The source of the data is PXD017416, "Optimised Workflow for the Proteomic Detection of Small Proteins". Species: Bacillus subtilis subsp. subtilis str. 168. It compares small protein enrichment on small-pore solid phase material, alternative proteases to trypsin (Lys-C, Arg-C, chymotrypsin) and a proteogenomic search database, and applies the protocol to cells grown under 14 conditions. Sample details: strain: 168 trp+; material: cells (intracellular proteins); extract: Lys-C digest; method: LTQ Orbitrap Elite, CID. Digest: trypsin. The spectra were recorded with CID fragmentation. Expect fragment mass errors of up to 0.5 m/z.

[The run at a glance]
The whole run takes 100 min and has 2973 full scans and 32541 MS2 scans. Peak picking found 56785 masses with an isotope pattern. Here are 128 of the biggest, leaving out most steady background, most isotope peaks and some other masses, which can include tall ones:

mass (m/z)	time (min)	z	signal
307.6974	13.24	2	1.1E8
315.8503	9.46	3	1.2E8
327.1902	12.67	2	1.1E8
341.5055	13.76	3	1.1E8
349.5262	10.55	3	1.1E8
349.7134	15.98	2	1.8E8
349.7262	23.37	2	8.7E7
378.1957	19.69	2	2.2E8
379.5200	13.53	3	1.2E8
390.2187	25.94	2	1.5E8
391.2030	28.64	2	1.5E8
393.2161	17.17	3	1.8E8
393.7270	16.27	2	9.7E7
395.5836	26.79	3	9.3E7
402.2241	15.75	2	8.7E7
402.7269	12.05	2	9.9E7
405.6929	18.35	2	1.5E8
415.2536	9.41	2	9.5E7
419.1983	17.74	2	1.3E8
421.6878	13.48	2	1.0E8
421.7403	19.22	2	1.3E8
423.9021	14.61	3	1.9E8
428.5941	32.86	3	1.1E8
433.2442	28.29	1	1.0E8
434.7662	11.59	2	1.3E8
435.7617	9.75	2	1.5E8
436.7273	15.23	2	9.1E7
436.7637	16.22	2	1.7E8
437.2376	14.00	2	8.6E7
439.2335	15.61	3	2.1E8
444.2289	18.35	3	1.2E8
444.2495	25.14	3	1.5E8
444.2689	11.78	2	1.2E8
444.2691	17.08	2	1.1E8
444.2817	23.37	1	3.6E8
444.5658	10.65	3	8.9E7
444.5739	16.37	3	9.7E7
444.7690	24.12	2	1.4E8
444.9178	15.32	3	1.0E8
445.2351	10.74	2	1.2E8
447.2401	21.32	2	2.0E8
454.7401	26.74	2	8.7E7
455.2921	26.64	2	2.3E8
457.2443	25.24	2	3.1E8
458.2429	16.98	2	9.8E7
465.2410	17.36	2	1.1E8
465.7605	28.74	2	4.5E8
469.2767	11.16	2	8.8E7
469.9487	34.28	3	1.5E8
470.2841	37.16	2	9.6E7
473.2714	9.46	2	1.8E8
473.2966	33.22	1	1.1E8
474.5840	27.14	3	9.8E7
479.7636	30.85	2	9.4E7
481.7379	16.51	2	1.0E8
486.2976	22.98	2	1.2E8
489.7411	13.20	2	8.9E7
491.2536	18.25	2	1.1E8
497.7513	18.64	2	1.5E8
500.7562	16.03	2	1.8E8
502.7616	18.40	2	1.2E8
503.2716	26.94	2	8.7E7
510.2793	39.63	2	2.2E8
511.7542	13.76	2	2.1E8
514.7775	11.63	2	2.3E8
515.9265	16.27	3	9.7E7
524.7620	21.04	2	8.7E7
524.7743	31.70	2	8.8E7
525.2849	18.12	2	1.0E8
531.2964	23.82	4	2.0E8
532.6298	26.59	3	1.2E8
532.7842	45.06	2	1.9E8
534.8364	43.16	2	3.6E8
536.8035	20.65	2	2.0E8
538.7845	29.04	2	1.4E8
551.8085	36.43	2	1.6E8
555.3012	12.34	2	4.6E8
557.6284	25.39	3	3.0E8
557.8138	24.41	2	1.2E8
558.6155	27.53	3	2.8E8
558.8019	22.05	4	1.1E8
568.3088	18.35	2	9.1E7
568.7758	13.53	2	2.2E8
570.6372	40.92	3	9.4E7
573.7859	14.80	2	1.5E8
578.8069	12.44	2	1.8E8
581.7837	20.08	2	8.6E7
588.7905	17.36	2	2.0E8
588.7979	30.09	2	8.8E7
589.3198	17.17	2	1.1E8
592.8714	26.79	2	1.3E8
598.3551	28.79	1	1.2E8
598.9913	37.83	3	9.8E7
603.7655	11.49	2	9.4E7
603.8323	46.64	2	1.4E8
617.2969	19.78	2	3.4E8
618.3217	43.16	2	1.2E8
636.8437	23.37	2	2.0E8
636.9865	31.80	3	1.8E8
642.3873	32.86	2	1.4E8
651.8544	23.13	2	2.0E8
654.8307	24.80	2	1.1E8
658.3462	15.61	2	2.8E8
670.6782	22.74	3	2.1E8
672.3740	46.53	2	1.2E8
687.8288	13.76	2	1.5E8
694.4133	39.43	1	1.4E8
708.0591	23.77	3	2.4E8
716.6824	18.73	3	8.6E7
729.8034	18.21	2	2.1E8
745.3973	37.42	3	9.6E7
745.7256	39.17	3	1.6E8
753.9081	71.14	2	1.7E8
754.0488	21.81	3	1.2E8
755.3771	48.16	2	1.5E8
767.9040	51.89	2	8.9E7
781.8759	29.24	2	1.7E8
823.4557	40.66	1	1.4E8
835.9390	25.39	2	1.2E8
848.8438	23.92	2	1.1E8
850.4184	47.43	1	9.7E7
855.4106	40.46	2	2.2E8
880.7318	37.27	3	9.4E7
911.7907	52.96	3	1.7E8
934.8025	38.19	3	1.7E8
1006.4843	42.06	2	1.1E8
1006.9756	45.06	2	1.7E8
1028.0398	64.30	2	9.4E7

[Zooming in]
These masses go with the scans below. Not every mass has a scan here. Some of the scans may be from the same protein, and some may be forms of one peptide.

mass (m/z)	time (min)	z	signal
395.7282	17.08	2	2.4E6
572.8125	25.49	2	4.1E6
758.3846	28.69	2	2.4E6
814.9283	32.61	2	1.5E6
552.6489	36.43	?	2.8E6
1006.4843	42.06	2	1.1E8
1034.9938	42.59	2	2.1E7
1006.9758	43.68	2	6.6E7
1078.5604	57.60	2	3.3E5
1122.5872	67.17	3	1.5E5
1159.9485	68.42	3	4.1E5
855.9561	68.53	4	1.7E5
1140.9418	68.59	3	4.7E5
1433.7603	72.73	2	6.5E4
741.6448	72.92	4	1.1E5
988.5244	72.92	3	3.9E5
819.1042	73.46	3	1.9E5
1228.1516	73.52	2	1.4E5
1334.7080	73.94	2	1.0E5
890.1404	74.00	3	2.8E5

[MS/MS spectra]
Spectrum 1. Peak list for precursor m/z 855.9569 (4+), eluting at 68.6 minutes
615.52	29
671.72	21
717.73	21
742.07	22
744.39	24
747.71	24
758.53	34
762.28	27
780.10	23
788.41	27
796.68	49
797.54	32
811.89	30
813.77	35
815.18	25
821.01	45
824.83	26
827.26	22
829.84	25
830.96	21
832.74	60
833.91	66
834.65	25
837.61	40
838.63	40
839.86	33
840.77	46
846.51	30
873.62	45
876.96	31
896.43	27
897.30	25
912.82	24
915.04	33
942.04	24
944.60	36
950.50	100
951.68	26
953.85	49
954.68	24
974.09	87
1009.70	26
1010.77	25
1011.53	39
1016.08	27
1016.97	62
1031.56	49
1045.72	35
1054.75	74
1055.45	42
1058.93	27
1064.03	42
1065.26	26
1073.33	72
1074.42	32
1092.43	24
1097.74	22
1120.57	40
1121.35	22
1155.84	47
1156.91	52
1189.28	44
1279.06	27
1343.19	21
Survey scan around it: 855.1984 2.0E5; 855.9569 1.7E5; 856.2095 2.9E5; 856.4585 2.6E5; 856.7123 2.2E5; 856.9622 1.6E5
Match: AMRVPTPNVSLVDLVAELNQEVTAEEVNAALK (prob. 0.90)
From: Glyceraldehyde-3-phosphate dehydrogenase 1 (gapA, P09124)
What each peak is: y6 (615.52) | y7 (744.39) | b14^2 (747.71) | y15^2 (815.18) | b16^2 (832.74) | y8 (873.62) | y17^2 (915.04) | y9 (944.60) | b18^2 (953.85) | y10 (1045.72)

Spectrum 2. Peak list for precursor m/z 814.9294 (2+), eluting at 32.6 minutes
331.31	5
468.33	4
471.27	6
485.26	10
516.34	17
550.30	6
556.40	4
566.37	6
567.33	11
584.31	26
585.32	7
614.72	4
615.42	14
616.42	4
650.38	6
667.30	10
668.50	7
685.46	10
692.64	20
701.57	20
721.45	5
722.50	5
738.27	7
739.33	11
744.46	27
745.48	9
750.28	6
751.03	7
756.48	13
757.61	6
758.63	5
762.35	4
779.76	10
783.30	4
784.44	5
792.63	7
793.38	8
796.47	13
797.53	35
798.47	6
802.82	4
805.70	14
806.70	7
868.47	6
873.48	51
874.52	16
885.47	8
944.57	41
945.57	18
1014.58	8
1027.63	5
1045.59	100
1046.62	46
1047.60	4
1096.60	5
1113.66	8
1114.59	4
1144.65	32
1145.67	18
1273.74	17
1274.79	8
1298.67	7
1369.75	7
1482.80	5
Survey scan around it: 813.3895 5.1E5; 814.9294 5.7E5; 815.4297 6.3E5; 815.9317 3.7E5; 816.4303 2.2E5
Against scan 1, this peptide measures about 1791.95 Da lighter. Shared peaks include scan 1's y6, y7, y8, y9 and y10.
Match: LNQEVTAEEVNAALK (prob. 0.99)
From: Glyceraldehyde-3-phosphate dehydrogenase 1 (gapA, P09124)
What each peak is: y3 (331.31) | b4-NH3 (468.33) | b4 (485.26) | y5 (516.34) | a5 (556.40) | b5-H2O (566.37) | b5-NH3 (567.33) | b5 (584.31) | b5+i (585.32) | y6 (615.42) | y6+i (616.42) | b6-H2O (667.30) | b6 (685.46) | y13^2 (701.57) | b7-NH3 (739.33) | y7 (744.46) | y7+i (745.48) | b7 (756.48) | b7+i (757.61) | b8-NH3 (868.47) | y8 (873.48) | y8+i (874.52) | b8 (885.47) | y9 (944.57) | y9+i (945.57) | b9 (1014.58) | y10-H2O (1027.63) | y10 (1045.59) | y10+i (1046.62) | b10-NH3 (1096.60) | b10 (1113.66) | b10+i (1114.59) | y11 (1144.65) | y11+i (1145.67) | y12 (1273.74) | y12+i (1274.79) | b12 (1298.67) | b13 (1369.75) | b14 (1482.80)

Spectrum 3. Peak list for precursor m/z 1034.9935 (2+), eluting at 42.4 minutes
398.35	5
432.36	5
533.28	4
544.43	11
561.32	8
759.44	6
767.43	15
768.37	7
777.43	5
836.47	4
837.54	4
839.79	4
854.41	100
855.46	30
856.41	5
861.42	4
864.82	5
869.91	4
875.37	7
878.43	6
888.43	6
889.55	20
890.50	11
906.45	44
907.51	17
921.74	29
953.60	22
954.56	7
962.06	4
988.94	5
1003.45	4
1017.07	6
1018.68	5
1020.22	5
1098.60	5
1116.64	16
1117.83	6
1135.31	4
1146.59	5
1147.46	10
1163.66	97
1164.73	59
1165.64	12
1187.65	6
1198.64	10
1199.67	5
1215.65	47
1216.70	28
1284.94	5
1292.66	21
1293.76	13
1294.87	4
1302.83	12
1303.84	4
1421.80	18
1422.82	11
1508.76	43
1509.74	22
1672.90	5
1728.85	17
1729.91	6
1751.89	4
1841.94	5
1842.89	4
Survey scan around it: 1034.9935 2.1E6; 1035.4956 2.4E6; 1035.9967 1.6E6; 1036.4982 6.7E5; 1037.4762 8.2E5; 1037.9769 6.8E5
Match: (+57.02)-GILGYSEEPLVSGDYNGNK (prob. 0.65)
From: Glyceraldehyde-3-phosphate dehydrogenase 1 (gapA, P09124), if the peptide is right
What each peak is: b4 (398.35) | y4 (432.36) | a5 (533.28) | b5 (561.32) | b7-H2O (759.44) | y7 (767.43) | y7+i (768.37) | b7 (777.43) | y8-NH3 (837.54) | y8 (854.41) | y8+i (855.46) | a8 (878.43) | b8-H2O (888.43) | b8 (906.45) | b8+i (907.51) | y17^2 (921.74) | y9 (953.60) | y9+i (954.56) | b9 (1003.45) | b10-H2O (1098.60) | b10 (1116.64) | b10+i (1117.83) | y11-NH3 (1146.59) | y11 (1163.66) | y11+i (1164.73) | a11 (1187.65) | b11-NH3 (1198.64) | b11-NH3+i (1199.67) | b11 (1215.65) | b11+i (1216.70) | y12 (1292.66) | y12+i (1293.76) | b12 (1302.83) | b12+i (1303.84) | y13 (1421.80) | y13+i (1422.82) | y14 (1508.76) | y14+i (1509.74) | y16 (1728.85) | y16+i (1729.91) | b16 (1751.89) | y17 (1841.94) | y17+i (1842.89)

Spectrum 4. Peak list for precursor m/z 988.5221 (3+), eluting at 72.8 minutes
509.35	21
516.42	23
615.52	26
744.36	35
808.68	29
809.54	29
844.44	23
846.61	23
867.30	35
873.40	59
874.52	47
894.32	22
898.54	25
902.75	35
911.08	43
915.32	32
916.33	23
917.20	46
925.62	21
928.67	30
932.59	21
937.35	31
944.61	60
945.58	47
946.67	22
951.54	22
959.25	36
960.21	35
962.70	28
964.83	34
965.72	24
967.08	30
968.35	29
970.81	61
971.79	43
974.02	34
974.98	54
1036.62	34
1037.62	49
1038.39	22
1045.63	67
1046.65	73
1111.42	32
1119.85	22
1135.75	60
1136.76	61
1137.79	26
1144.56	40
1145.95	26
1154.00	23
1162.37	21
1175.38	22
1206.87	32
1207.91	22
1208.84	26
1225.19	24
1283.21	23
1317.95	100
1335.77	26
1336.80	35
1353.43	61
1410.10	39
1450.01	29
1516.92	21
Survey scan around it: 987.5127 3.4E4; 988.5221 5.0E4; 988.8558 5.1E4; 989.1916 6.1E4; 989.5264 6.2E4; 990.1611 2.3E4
Against scan 1, the neutral mass is about 457.25 Da lighter. Shared peaks include that scan's y6, y7, y8, y9, y10 and y17^2.
Match: PTPNVSLVDLVAELNQEVTAEEVNAALK (prob. 0.90)
From: Glyceraldehyde-3-phosphate dehydrogenase 1 (gapA, P09124)
What each peak is: b5 (509.35) | y5 (516.42) | y6 (615.52) | y7 (744.36) | b8 (808.68) | y8 (873.40) | y17^2 (915.32) | y9 (944.61) | y9+i (945.58) | y18^2 (964.83) | b10 (1036.62) | y10 (1045.63) | b11 (1135.75) | y11 (1144.56) | b22^2 (1175.38) | b12 (1206.87) | b12+i (1207.91) | b13 (1335.77)

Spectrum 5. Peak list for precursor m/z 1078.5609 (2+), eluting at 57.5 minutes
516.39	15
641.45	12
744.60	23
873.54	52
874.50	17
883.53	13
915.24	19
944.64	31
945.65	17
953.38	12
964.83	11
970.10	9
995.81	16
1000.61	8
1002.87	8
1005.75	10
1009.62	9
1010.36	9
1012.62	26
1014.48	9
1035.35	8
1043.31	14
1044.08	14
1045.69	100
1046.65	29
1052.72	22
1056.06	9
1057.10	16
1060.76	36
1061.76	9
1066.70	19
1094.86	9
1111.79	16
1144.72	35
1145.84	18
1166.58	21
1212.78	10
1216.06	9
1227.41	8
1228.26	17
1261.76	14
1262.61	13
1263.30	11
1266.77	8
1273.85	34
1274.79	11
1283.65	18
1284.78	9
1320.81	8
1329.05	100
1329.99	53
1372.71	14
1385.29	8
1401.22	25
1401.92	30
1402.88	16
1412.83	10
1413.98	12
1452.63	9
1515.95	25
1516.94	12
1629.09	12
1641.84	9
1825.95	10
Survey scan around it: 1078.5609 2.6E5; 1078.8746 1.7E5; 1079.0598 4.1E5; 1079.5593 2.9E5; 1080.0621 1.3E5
Against scan 2, the neutral mass is about 527.26 Da heavier. Shared peaks include scan 2's y5, y7, y8, y9, y10, y11 and y12. Shifted by that mass: scan 2's b4 to 1012.62 (b9 here), b5 to 1111.79 (b10 here), b6 to 1212.78 (b11 here), b7 to 1283.65 (b12 here), b8 to 1412.83 (b13 here).
Match: DLVAELNQEVTAEEVNAALK (prob. 0.99)
From: Glyceraldehyde-3-phosphate dehydrogenase 1 (gapA, P09124)
What each peak is: y5 (516.39) | b6 (641.45) | y7 (744.60) | y8 (873.54) | y8+i (874.50) | b8 (883.53) | y17^2 (915.24) | y9 (944.64) | y9+i (945.65) | y18^2 (964.83) | b9 (1012.62) | y10 (1045.69) | y10+i (1046.65) | b10 (1111.79) | y11 (1144.72) | y11+i (1145.84) | b11 (1212.78) | b12-NH3 (1266.77) | y12 (1273.85) | y12+i (1274.79) | b12 (1283.65) | b12+i (1284.78) | y13 (1401.92) | y13+i (1402.88) | b13 (1412.83) | y14 (1515.95) | y14+i (1516.94) | y15 (1629.09) | b17 (1825.95)

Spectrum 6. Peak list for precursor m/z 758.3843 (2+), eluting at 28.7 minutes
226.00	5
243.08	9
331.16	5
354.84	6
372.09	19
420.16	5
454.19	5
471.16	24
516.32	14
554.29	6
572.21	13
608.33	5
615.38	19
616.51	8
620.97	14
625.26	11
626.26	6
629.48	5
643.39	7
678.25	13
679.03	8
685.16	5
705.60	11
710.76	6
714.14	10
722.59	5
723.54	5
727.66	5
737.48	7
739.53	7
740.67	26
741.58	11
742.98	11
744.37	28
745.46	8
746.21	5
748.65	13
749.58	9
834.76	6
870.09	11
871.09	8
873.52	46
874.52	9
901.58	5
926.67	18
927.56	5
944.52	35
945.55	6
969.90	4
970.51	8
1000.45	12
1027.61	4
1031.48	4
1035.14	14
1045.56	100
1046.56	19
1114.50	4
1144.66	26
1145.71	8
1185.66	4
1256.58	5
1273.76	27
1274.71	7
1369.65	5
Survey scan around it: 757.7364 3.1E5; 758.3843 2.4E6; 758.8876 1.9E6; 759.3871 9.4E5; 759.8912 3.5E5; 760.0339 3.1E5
Compared with scan 2, the neutral mass is about 113.09 Da lighter. Recurring here: that scan's y5, y6, y7, y8, y9, y10, y11 and y12. Shifted by that mass: that scan's b4 to 372.09 (b3 here), b5 to 471.16 (b4 here), b6 to 572.21 (b5 here), b7 to 643.39 (b6 here), b10 to 1000.45 (b9 here).
Match: NQEVTAEEVNAALK (prob. 0.99)
From: Glyceraldehyde-3-phosphate dehydrogenase 1 (gapA, P09124)
What each peak is: b2-NH3 (226.00) | b2 (243.08) | y3 (331.16) | b3 (372.09) | b4-NH3 (454.19) | b4 (471.16) | y5 (516.32) | b5-H2O (554.29) | b5 (572.21) | y6 (615.38) | y6+i (616.51) | b6-H2O (625.26) | b6 (643.39) | y7 (744.37) | y7+i (745.46) | y8 (873.52) | y8+i (874.52) | y9 (944.52) | y9+i (945.55) | b9 (1000.45) | y10-H2O (1027.61) | y10 (1045.56) | y10+i (1046.56) | b10 (1114.50) | y11 (1144.66) | y11+i (1145.71) | b11 (1185.66) | b12 (1256.58) | y12 (1273.76) | y12+i (1274.71) | b13 (1369.65)

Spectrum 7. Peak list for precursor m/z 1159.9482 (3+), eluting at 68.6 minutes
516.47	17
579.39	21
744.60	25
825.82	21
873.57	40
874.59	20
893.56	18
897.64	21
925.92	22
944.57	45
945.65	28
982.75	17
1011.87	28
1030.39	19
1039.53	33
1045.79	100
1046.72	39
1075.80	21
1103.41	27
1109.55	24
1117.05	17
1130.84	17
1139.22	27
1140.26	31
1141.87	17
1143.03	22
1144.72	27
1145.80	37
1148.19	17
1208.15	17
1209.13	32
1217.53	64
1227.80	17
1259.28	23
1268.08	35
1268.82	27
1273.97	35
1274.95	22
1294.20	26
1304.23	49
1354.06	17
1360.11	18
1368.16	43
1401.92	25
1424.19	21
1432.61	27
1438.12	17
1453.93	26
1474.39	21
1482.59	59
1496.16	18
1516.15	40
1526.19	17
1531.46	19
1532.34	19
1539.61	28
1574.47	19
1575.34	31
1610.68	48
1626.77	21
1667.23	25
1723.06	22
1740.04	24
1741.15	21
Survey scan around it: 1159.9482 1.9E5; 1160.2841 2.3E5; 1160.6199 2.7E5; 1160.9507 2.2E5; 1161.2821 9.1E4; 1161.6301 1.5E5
Compared with scan 1, the neutral mass is about 57.02 Da heavier. The peaks in common include scan 1's y7, y8, y9 and y10.
Match: GAMRVPTPNVSLVDLVAELNQEVTAEEVNAALK (prob. 0.99)
From: Glyceraldehyde-3-phosphate dehydrogenase 1 (gapA, P09124)
What each peak is: y5 (516.47) | y7 (744.60) | b16^2 (825.82) | y8 (873.57) | y8+i (874.59) | b18^2 (925.92) | y9 (944.57) | y9+i (945.65) | b20-H2O^2 (1030.39) | b20^2 (1039.53) | y10 (1045.79) | y10+i (1046.72) | b21^2 (1103.41) | y11 (1144.72) | b23^2 (1217.53) | b24^2 (1268.08) | y12 (1273.97) | y12+i (1274.95) | b26^2 (1368.16) | y13 (1401.92) | b27^2 (1432.61) | y28^2 (1482.59) | y14 (1516.15) | b30^2 (1574.47)

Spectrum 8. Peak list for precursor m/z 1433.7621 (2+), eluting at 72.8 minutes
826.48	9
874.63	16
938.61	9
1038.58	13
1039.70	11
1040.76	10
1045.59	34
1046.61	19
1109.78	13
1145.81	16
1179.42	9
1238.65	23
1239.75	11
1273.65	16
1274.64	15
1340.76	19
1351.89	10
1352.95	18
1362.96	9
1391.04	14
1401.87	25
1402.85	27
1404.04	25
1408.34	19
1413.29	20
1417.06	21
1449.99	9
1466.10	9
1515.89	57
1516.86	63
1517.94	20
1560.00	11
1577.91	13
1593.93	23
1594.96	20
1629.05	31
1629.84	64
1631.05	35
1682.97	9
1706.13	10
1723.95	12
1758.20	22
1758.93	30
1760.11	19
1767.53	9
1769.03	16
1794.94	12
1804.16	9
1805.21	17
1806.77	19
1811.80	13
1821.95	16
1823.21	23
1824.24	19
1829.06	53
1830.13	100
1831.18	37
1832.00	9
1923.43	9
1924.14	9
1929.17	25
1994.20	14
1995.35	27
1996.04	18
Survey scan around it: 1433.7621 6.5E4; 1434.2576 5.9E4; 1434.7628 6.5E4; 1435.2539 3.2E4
Compared with scan 4, the neutral mass is about 97.03 Da lighter. The peaks in common include scan 4's y10. Moved by the same mass: that scan's b11 to 1038.58 (b10 here), b12 to 1109.78 (b11 here), b13 to 1238.65 (b12 here).
Match: TPNVSLVDLVAELNQEVTAEEVNAALK (prob. 0.90)
From: Glyceraldehyde-3-phosphate dehydrogenase 1 (gapA, P09124)
What each peak is: b8 (826.48) | b10 (1038.58) | y10 (1045.59) | y10+i (1046.61) | b11 (1109.78) | b12 (1238.65) | b12+i (1239.75) | y12 (1273.65) | y12+i (1274.64) | b13 (1351.89) | y13 (1401.87) | y13+i (1402.85) | b14 (1466.10) | y14 (1515.89) | y14+i (1516.86) | b15 (1593.93) | b15+i (1594.96) | y15 (1629.05) | y16 (1758.20) | b17-H2O (1804.16) | b17 (1821.95) | y17 (1829.06) | b19 (1994.20)

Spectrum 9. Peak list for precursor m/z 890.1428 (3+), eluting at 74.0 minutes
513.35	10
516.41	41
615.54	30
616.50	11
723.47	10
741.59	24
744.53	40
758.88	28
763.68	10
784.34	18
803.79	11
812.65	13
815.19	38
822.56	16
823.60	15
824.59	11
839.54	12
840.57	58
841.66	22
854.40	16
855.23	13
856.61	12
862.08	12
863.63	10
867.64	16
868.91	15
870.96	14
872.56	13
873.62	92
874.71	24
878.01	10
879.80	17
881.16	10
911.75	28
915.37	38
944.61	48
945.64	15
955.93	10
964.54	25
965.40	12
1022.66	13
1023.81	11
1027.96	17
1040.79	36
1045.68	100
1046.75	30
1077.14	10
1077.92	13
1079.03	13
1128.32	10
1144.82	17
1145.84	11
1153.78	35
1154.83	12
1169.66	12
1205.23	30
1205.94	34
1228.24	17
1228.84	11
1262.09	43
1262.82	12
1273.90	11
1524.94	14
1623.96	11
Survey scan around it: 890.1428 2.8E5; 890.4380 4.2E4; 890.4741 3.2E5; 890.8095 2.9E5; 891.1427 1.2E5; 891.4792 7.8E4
Relative to scan 8, this peptide measures about 198.10 Da lighter. Shared peaks include that scan's y10 and y12. Shifted by that mass: that scan's b10 to 840.57 (b8 here), b11 to 911.75 (b9 here), b12 to 1040.79 (b10 here), b13 to 1153.78 (b11 here), b17 to 1623.96 (b15 here).
Match: NVSLVDLVAELNQEVTAEEVNAALK (prob. 0.99)
From: Glyceraldehyde-3-phosphate dehydrogenase 1 (gapA, P09124)
What each peak is: b5 (513.35) | y5 (516.41) | y6 (615.54) | y6+i (616.50) | b7-H2O (723.47) | b7 (741.59) | y7 (744.53) | b15-H2O^2 (803.79) | b15^2 or a8 (812.65) | y15^2 (815.19) | b8-H2O (822.56) | b8 (840.57) | b8+i (841.66) | y8-NH3 (856.61) | y8 (873.62) | y8+i (874.71) | y16^2 (879.80) | b9 (911.75) | y17^2 (915.37) | y9 (944.61) | y9+i (945.64) | y18^2 (964.54) | b10-H2O (1022.66) | b19^2 (1027.96) | b10 (1040.79) | y10 (1045.68) | y10+i (1046.75) | b20^2 (1077.14) | y20^2 (1079.03) | y21^2 (1128.32) | y11 (1144.82) | y11+i (1145.84) | b11 (1153.78) | b11+i (1154.83) | b22^2 (1169.66) | b23^2 (1205.23) | y23^2 (1228.24) | b24^2 (1262.09) | y12 (1273.90) | b14 (1524.94) | b15 (1623.96)

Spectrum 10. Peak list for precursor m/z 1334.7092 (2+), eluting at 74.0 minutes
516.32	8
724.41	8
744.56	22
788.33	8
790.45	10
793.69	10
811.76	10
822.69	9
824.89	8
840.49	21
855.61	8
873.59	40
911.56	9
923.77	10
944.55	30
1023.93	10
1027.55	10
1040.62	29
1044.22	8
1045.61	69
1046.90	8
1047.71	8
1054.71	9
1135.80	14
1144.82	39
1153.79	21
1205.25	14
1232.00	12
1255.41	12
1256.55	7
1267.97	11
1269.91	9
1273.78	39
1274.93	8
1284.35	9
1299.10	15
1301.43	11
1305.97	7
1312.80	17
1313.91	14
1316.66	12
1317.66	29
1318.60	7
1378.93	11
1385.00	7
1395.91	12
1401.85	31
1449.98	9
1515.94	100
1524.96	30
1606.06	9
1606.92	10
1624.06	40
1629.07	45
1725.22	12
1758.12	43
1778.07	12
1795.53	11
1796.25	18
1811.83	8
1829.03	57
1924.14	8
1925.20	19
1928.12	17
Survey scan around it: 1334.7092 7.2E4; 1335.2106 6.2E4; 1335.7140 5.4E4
Same neutral mass as scan 9, in a different charge state and at about the same time. The peaks in common include that scan's b15, y5, y7, y8, y9, y10, y11 and y12.
Match: NVSLVDLVAELNQEVTAEEVNAALK (prob. 0.99)
From: Glyceraldehyde-3-phosphate dehydrogenase 1 (gapA, P09124)
What each peak is: y5 (516.32) | b7-NH3 (724.41) | y7 (744.56) | b8-H2O (822.69) | b8 (840.49) | y8-H2O (855.61) | y8 (873.59) | b9 (911.56) | y9 (944.55) | b10 (1040.62) | y10 (1045.61) | b11-H2O (1135.80) | y11 (1144.82) | b11 (1153.79) | b12 (1267.97) | y12 (1273.78) | y12+i (1274.93) | b13-NH3 (1378.93) | y13-NH3 (1385.00) | b13 (1395.91) | y13 (1401.85) | y14 (1515.94) | b14 (1524.96) | b15-H2O (1606.06) | b15-NH3 (1606.92) | b15 (1624.06) | y15 (1629.07) | b16 (1725.22) | y16 (1758.12) | b17-H2O (1778.07) | b17 (1796.25) | y17-NH3 (1811.83) | y17 (1829.03) | b18 (1925.20) | y18 (1928.12)

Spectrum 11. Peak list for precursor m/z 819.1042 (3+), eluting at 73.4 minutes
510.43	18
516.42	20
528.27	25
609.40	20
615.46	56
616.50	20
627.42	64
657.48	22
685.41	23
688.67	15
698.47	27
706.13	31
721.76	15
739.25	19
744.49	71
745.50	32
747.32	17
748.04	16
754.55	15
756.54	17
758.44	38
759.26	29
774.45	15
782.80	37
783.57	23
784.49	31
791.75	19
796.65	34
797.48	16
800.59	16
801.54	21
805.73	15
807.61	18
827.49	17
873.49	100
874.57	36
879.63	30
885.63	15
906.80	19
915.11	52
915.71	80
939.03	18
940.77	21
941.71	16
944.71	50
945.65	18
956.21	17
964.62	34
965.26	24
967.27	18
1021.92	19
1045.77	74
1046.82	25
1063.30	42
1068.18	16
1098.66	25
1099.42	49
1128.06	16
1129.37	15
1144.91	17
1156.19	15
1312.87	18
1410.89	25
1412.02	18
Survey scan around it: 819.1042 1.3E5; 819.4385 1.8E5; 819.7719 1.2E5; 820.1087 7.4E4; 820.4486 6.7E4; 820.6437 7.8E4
Relative to scan 10, this peptide measures about 213.11 Da lighter. Recurring here: that scan's y5, y7, y8, y9 and y10. Moved by the same mass: that scan's b8 to 627.42 (b6 here), b9 to 698.47 (b7 here), b10 to 827.49 (b8 here), b15 to 1410.89 (b13 here).
Match: SLVDLVAELNQEVTAEEVNAALK (prob. 0.99)
From: Glyceraldehyde-3-phosphate dehydrogenase 1 (gapA, P09124)
What each peak is: b5-H2O (510.43) | y5 (516.42) | b5 (528.27) | b6-H2O (609.40) | y6 (615.46) | y6+i (616.50) | b6 (627.42) | b7 (698.47) | b13^2 (706.13) | y7 (744.49) | y7+i (745.50) | b14^2 (756.54) | y14^2 (758.44) | b8 (827.49) | y8 (873.49) | y8+i (874.57) | y16^2 (879.63) | y17^2 (915.11) | y9 (944.71) | y9+i (945.65) | y18^2 (964.62) | y10 (1045.77) | y10+i (1046.82) | b20^2 (1063.30) | b21^2 (1098.66) | y21^2 (1128.06) | b13 (1410.89) | b13+i (1412.02)

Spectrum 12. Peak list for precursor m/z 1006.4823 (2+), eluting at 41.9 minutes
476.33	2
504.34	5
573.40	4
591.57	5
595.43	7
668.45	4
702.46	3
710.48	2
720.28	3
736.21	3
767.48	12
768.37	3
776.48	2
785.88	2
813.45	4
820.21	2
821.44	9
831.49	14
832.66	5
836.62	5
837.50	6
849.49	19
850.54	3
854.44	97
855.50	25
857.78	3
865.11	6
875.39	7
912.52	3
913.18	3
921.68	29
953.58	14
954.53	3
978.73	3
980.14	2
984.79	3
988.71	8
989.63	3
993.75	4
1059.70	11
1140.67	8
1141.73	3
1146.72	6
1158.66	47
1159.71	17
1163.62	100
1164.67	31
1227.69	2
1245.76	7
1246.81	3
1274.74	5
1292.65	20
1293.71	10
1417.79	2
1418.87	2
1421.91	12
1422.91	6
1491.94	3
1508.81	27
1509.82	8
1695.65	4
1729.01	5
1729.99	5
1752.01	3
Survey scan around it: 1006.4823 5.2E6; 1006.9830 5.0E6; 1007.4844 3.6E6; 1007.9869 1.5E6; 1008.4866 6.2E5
Match: GILGYSEEPLVSGDYNGNK (prob. 0.99)
From: Glyceraldehyde-3-phosphate dehydrogenase 1 (gapA, P09124)
What each peak is: a5 (476.33) | b5 (504.34) | b6-H2O (573.40) | b6 (591.57) | y5 (595.43) | b7-H2O (702.46) | y6 (710.48) | y7 (767.48) | y7+i (768.37) | a8 (821.44) | b8-H2O (831.49) | b8-H2O+i (832.66) | y8-NH3 (837.50) | b8 (849.49) | b8+i (850.54) | y8 (854.44) | y8+i (855.50) | y16^2 (865.11) | y17^2 (921.68) | y9 (953.58) | y9+i (954.53) | b10 (1059.70) | b11-H2O (1140.67) | y11-NH3 (1146.72) | b11 (1158.66) | b11+i (1159.71) | y11 (1163.62) | y11+i (1164.67) | b12-H2O (1227.69) | b12 (1245.76) | b12+i (1246.81) | y12 (1292.65) | y12+i (1293.71) | b14 (1417.79) | b14+i (1418.87) | y13 (1421.91) | y13+i (1422.91) | y14 (1508.81) | y14+i (1509.82) | y16 (1729.01) | y16+i (1729.99) | b17 (1752.01)

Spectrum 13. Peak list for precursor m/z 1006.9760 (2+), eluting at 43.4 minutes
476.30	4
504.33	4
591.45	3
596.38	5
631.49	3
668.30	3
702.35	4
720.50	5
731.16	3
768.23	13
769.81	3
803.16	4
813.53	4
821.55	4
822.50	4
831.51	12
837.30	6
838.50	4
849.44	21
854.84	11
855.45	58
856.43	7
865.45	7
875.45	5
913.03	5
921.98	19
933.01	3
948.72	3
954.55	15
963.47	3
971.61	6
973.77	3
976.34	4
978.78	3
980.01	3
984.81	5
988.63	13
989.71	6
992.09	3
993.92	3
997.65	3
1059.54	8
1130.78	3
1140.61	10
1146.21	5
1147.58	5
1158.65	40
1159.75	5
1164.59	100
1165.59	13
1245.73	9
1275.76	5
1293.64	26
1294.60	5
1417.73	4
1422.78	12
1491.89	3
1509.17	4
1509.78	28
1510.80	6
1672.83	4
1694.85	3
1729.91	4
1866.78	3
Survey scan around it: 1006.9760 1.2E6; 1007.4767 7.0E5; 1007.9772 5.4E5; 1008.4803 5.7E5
Against scan 12, this peptide measures about 0.99 Da heavier. Shared peaks include that scan's b6, b8, b10, b11, b12, b14, y16^2 and y17^2.
Match: GILGYSEEPLVSGDYN(+0.98)GNK (prob. 0.50); GILGYSEEPLVSGDYNGN(+0.98)K (prob. 0.45)
From: Glyceraldehyde-3-phosphate dehydrogenase 1 (gapA, P09124)
What each peak is (best match): a5 (476.30) | b5 (504.33) | b6 (591.45) | y5 (596.38) | b7-H2O (702.35) | b7 (720.50) | y7 (768.23) | a8 (821.55) | b8-H2O (831.51) | b8 (849.44) | y8 (855.45) | y8+i (856.43) | y16^2 (865.45) | y17^2 (921.98) | y9 (954.55) | b10 (1059.54) | b11-H2O (1140.61) | y11-NH3 (1147.58) | b11 (1158.65) | b11+i (1159.75) | y11 (1164.59) | y11+i (1165.59) | b12 (1245.73) | y12-H2O (1275.76) | y12 (1293.64) | y12+i (1294.60) | b14 (1417.73) | y13 (1422.78) | y14 (1509.78) | y14+i (1510.80) | y15 (1672.83) | y16 (1729.91) | b18 (1866.78)

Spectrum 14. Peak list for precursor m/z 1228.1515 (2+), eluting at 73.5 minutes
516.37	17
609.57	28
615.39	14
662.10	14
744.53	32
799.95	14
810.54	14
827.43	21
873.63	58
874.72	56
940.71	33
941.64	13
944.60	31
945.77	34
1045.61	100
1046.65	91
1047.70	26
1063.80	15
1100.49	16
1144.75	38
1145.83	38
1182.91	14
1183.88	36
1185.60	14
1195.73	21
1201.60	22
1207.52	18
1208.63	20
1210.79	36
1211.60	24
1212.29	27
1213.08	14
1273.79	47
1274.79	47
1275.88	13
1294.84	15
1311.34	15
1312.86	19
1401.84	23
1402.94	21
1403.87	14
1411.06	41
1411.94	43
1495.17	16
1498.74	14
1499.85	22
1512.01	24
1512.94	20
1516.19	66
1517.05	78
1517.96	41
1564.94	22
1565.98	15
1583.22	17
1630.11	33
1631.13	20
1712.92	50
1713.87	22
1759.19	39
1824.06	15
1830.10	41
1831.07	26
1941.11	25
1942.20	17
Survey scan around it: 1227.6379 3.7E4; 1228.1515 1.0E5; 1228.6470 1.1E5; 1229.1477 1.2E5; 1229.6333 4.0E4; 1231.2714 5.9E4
The same neutral mass as scan 11, at another charge and at about the same time. Shared peaks include that scan's b8, y5, y6, y7, y8, y9 and y10.
Match: SLVDLVAELNQEVTAEEVNAALK (prob. 0.99)
From: Glyceraldehyde-3-phosphate dehydrogenase 1 (gapA, P09124)
What each peak is: y5 (516.37) | b6-H2O (609.57) | y6 (615.39) | y7 (744.53) | b8-NH3 (810.54) | b8 (827.43) | y8 (873.63) | b9 (940.71) | b9+i (941.64) | y9 (944.60) | y10 (1045.61) | y11 (1144.75) | y12 (1273.79) | y12+i (1274.79) | b12-NH3 (1294.84) | y13 (1401.84) | y13+i (1402.94) | b14 (1512.01) | b14+i (1512.94) | b15-H2O (1564.94) | b15-H2O+i (1565.98) | b17-NH3 (1824.06)

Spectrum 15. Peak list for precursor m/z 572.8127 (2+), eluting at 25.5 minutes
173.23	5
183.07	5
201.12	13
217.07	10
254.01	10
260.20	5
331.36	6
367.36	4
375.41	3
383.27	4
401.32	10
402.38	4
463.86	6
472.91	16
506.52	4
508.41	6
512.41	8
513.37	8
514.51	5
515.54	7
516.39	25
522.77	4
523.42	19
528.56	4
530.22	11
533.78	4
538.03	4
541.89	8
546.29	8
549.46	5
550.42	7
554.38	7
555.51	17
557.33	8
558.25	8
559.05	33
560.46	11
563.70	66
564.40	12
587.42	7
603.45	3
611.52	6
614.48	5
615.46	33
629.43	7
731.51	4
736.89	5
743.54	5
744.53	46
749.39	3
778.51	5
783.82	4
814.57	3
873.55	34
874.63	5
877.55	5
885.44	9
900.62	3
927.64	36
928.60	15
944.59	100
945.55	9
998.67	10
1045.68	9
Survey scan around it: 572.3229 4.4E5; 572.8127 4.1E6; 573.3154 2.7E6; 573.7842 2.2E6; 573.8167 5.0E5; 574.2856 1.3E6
Against scan 6, this peptide measures about 371.14 Da lighter. The peaks in common include that scan's y3, y5, y6, y7, y8, y9 and y10. Moved by the same mass: scan 6's b5 to 201.12 (b2 here), b9 to 629.43 (b6 here), b10 to 743.54 (b7 here), b11 to 814.57 (b8 here), b12 to 885.44 (b9 here).
Match: VTAEEVNAALK (prob. 0.99)
From: Glyceraldehyde-3-phosphate dehydrogenase 1 (gapA, P09124)
What each peak is: a2 (173.23) | b2 (201.12) | y2 (260.20) | y3 (331.36) | b4-H2O (383.27) | b4 (401.32) | y4 (402.38) | y9^2 (472.91) | b5-H2O (512.41) | y5 (516.39) | y10^2 (523.42) | b5 (530.22) | precursor-H2O^2 (563.70) | b6-H2O (611.52) | y6 (615.46) | b6 (629.43) | b7 (743.54) | y7 (744.53) | b8 (814.57) | y8 (873.55) | y8+i (874.63) | b9 (885.44) | y9 (944.59) | y9+i (945.55) | b10 (998.67) | y10 (1045.68)

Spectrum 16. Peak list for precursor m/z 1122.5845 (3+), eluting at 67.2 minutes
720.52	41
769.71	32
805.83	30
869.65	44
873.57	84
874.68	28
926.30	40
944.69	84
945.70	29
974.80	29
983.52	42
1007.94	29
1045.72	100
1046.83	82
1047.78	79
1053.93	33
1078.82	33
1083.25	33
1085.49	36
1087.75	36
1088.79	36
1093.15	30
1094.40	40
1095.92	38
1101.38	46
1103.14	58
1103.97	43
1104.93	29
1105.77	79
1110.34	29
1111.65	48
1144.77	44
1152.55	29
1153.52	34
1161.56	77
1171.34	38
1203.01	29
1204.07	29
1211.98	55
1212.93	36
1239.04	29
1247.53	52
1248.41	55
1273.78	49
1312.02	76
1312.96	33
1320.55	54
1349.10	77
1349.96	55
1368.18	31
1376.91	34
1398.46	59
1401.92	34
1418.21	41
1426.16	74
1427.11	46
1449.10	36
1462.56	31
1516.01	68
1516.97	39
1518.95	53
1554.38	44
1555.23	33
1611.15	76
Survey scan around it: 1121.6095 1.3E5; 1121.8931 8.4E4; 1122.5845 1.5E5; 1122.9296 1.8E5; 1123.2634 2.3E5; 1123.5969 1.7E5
Relative to scan 1, the neutral mass is about 55.07 Da lighter. The peaks in common include that scan's y8, y9 and y10. Moved by the same mass, divided by the ion's charge: that scan's b18^2 to 926.30 (b17^2 here).
Match: M(+15.99)RVPTPNVSLVDLVAELNQEVTAEEVNAALK (prob. 0.90)
From: Glyceraldehyde-3-phosphate dehydrogenase 1 (gapA, P09124)
What each peak is: b14^2 (769.71) | b16^2 (869.65) | y8 (873.57) | y8+i (874.68) | b17^2 (926.30) | y9 (944.69) | y9+i (945.70) | b18^2 (983.52) | y10 (1045.72) | y10+i (1046.83) | y20^2 (1078.82) | b10 or b20^2 (1111.65) | y11 (1144.77) | b21^2 (1161.56) | b22-H2O^2 (1203.01) | b22^2 (1211.98) | b23^2 (1247.53) | y12 (1273.78) | b24^2 (1312.02) | y13 (1401.92) | b26^2 (1426.16) | y14 (1516.01) | y14+i (1516.97)

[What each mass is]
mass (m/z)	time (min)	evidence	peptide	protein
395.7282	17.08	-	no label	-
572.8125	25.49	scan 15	VTAEEVNAALK	gapA
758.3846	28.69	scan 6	NQEVTAEEVNAALK	gapA
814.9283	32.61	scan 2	LNQEVTAEEVNAALK	gapA
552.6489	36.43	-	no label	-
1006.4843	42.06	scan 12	GILGYSEEPLVSGDYNGNK	gapA
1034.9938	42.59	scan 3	(+57.02)-GILGYSEEPLVSGDYNGNK (uncertain)	gapA, if the peptide is right
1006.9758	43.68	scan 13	GILGYSEEPLVSGDYN(+0.98)GNK (site uncertain)	gapA
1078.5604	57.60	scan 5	DLVAELNQEVTAEEVNAALK	gapA
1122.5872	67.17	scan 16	M(+15.99)RVPTPNVSLVDLVAELNQEVTAEEVNAALK	gapA
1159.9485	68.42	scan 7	GAMRVPTPNVSLVDLVAELNQEVTAEEVNAALK	gapA
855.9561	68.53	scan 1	AMRVPTPNVSLVDLVAELNQEVTAEEVNAALK	gapA
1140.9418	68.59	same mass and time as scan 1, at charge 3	AMRVPTPNVSLVDLVAELNQEVTAEEVNAALK	gapA
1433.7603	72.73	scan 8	TPNVSLVDLVAELNQEVTAEEVNAALK	gapA
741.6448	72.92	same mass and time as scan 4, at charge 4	PTPNVSLVDLVAELNQEVTAEEVNAALK	gapA
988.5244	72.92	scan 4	PTPNVSLVDLVAELNQEVTAEEVNAALK	gapA
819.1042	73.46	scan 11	SLVDLVAELNQEVTAEEVNAALK	gapA
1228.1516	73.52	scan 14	SLVDLVAELNQEVTAEEVNAALK	gapA
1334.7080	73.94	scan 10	NVSLVDLVAELNQEVTAEEVNAALK	gapA
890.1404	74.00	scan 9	NVSLVDLVAELNQEVTAEEVNAALK	gapA

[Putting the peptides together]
- Scans 1, 2, 4, 5, 6, 7, 8, 9, 10, 11, 12, 13, 14, 15 and 16: 12 peptides of Glyceraldehyde-3-phosphate dehydrogenase 1 (gapA, P09124). These scans cover residues 230-262 and 271-289 of its 335 residues. Scan 3 may belong here too.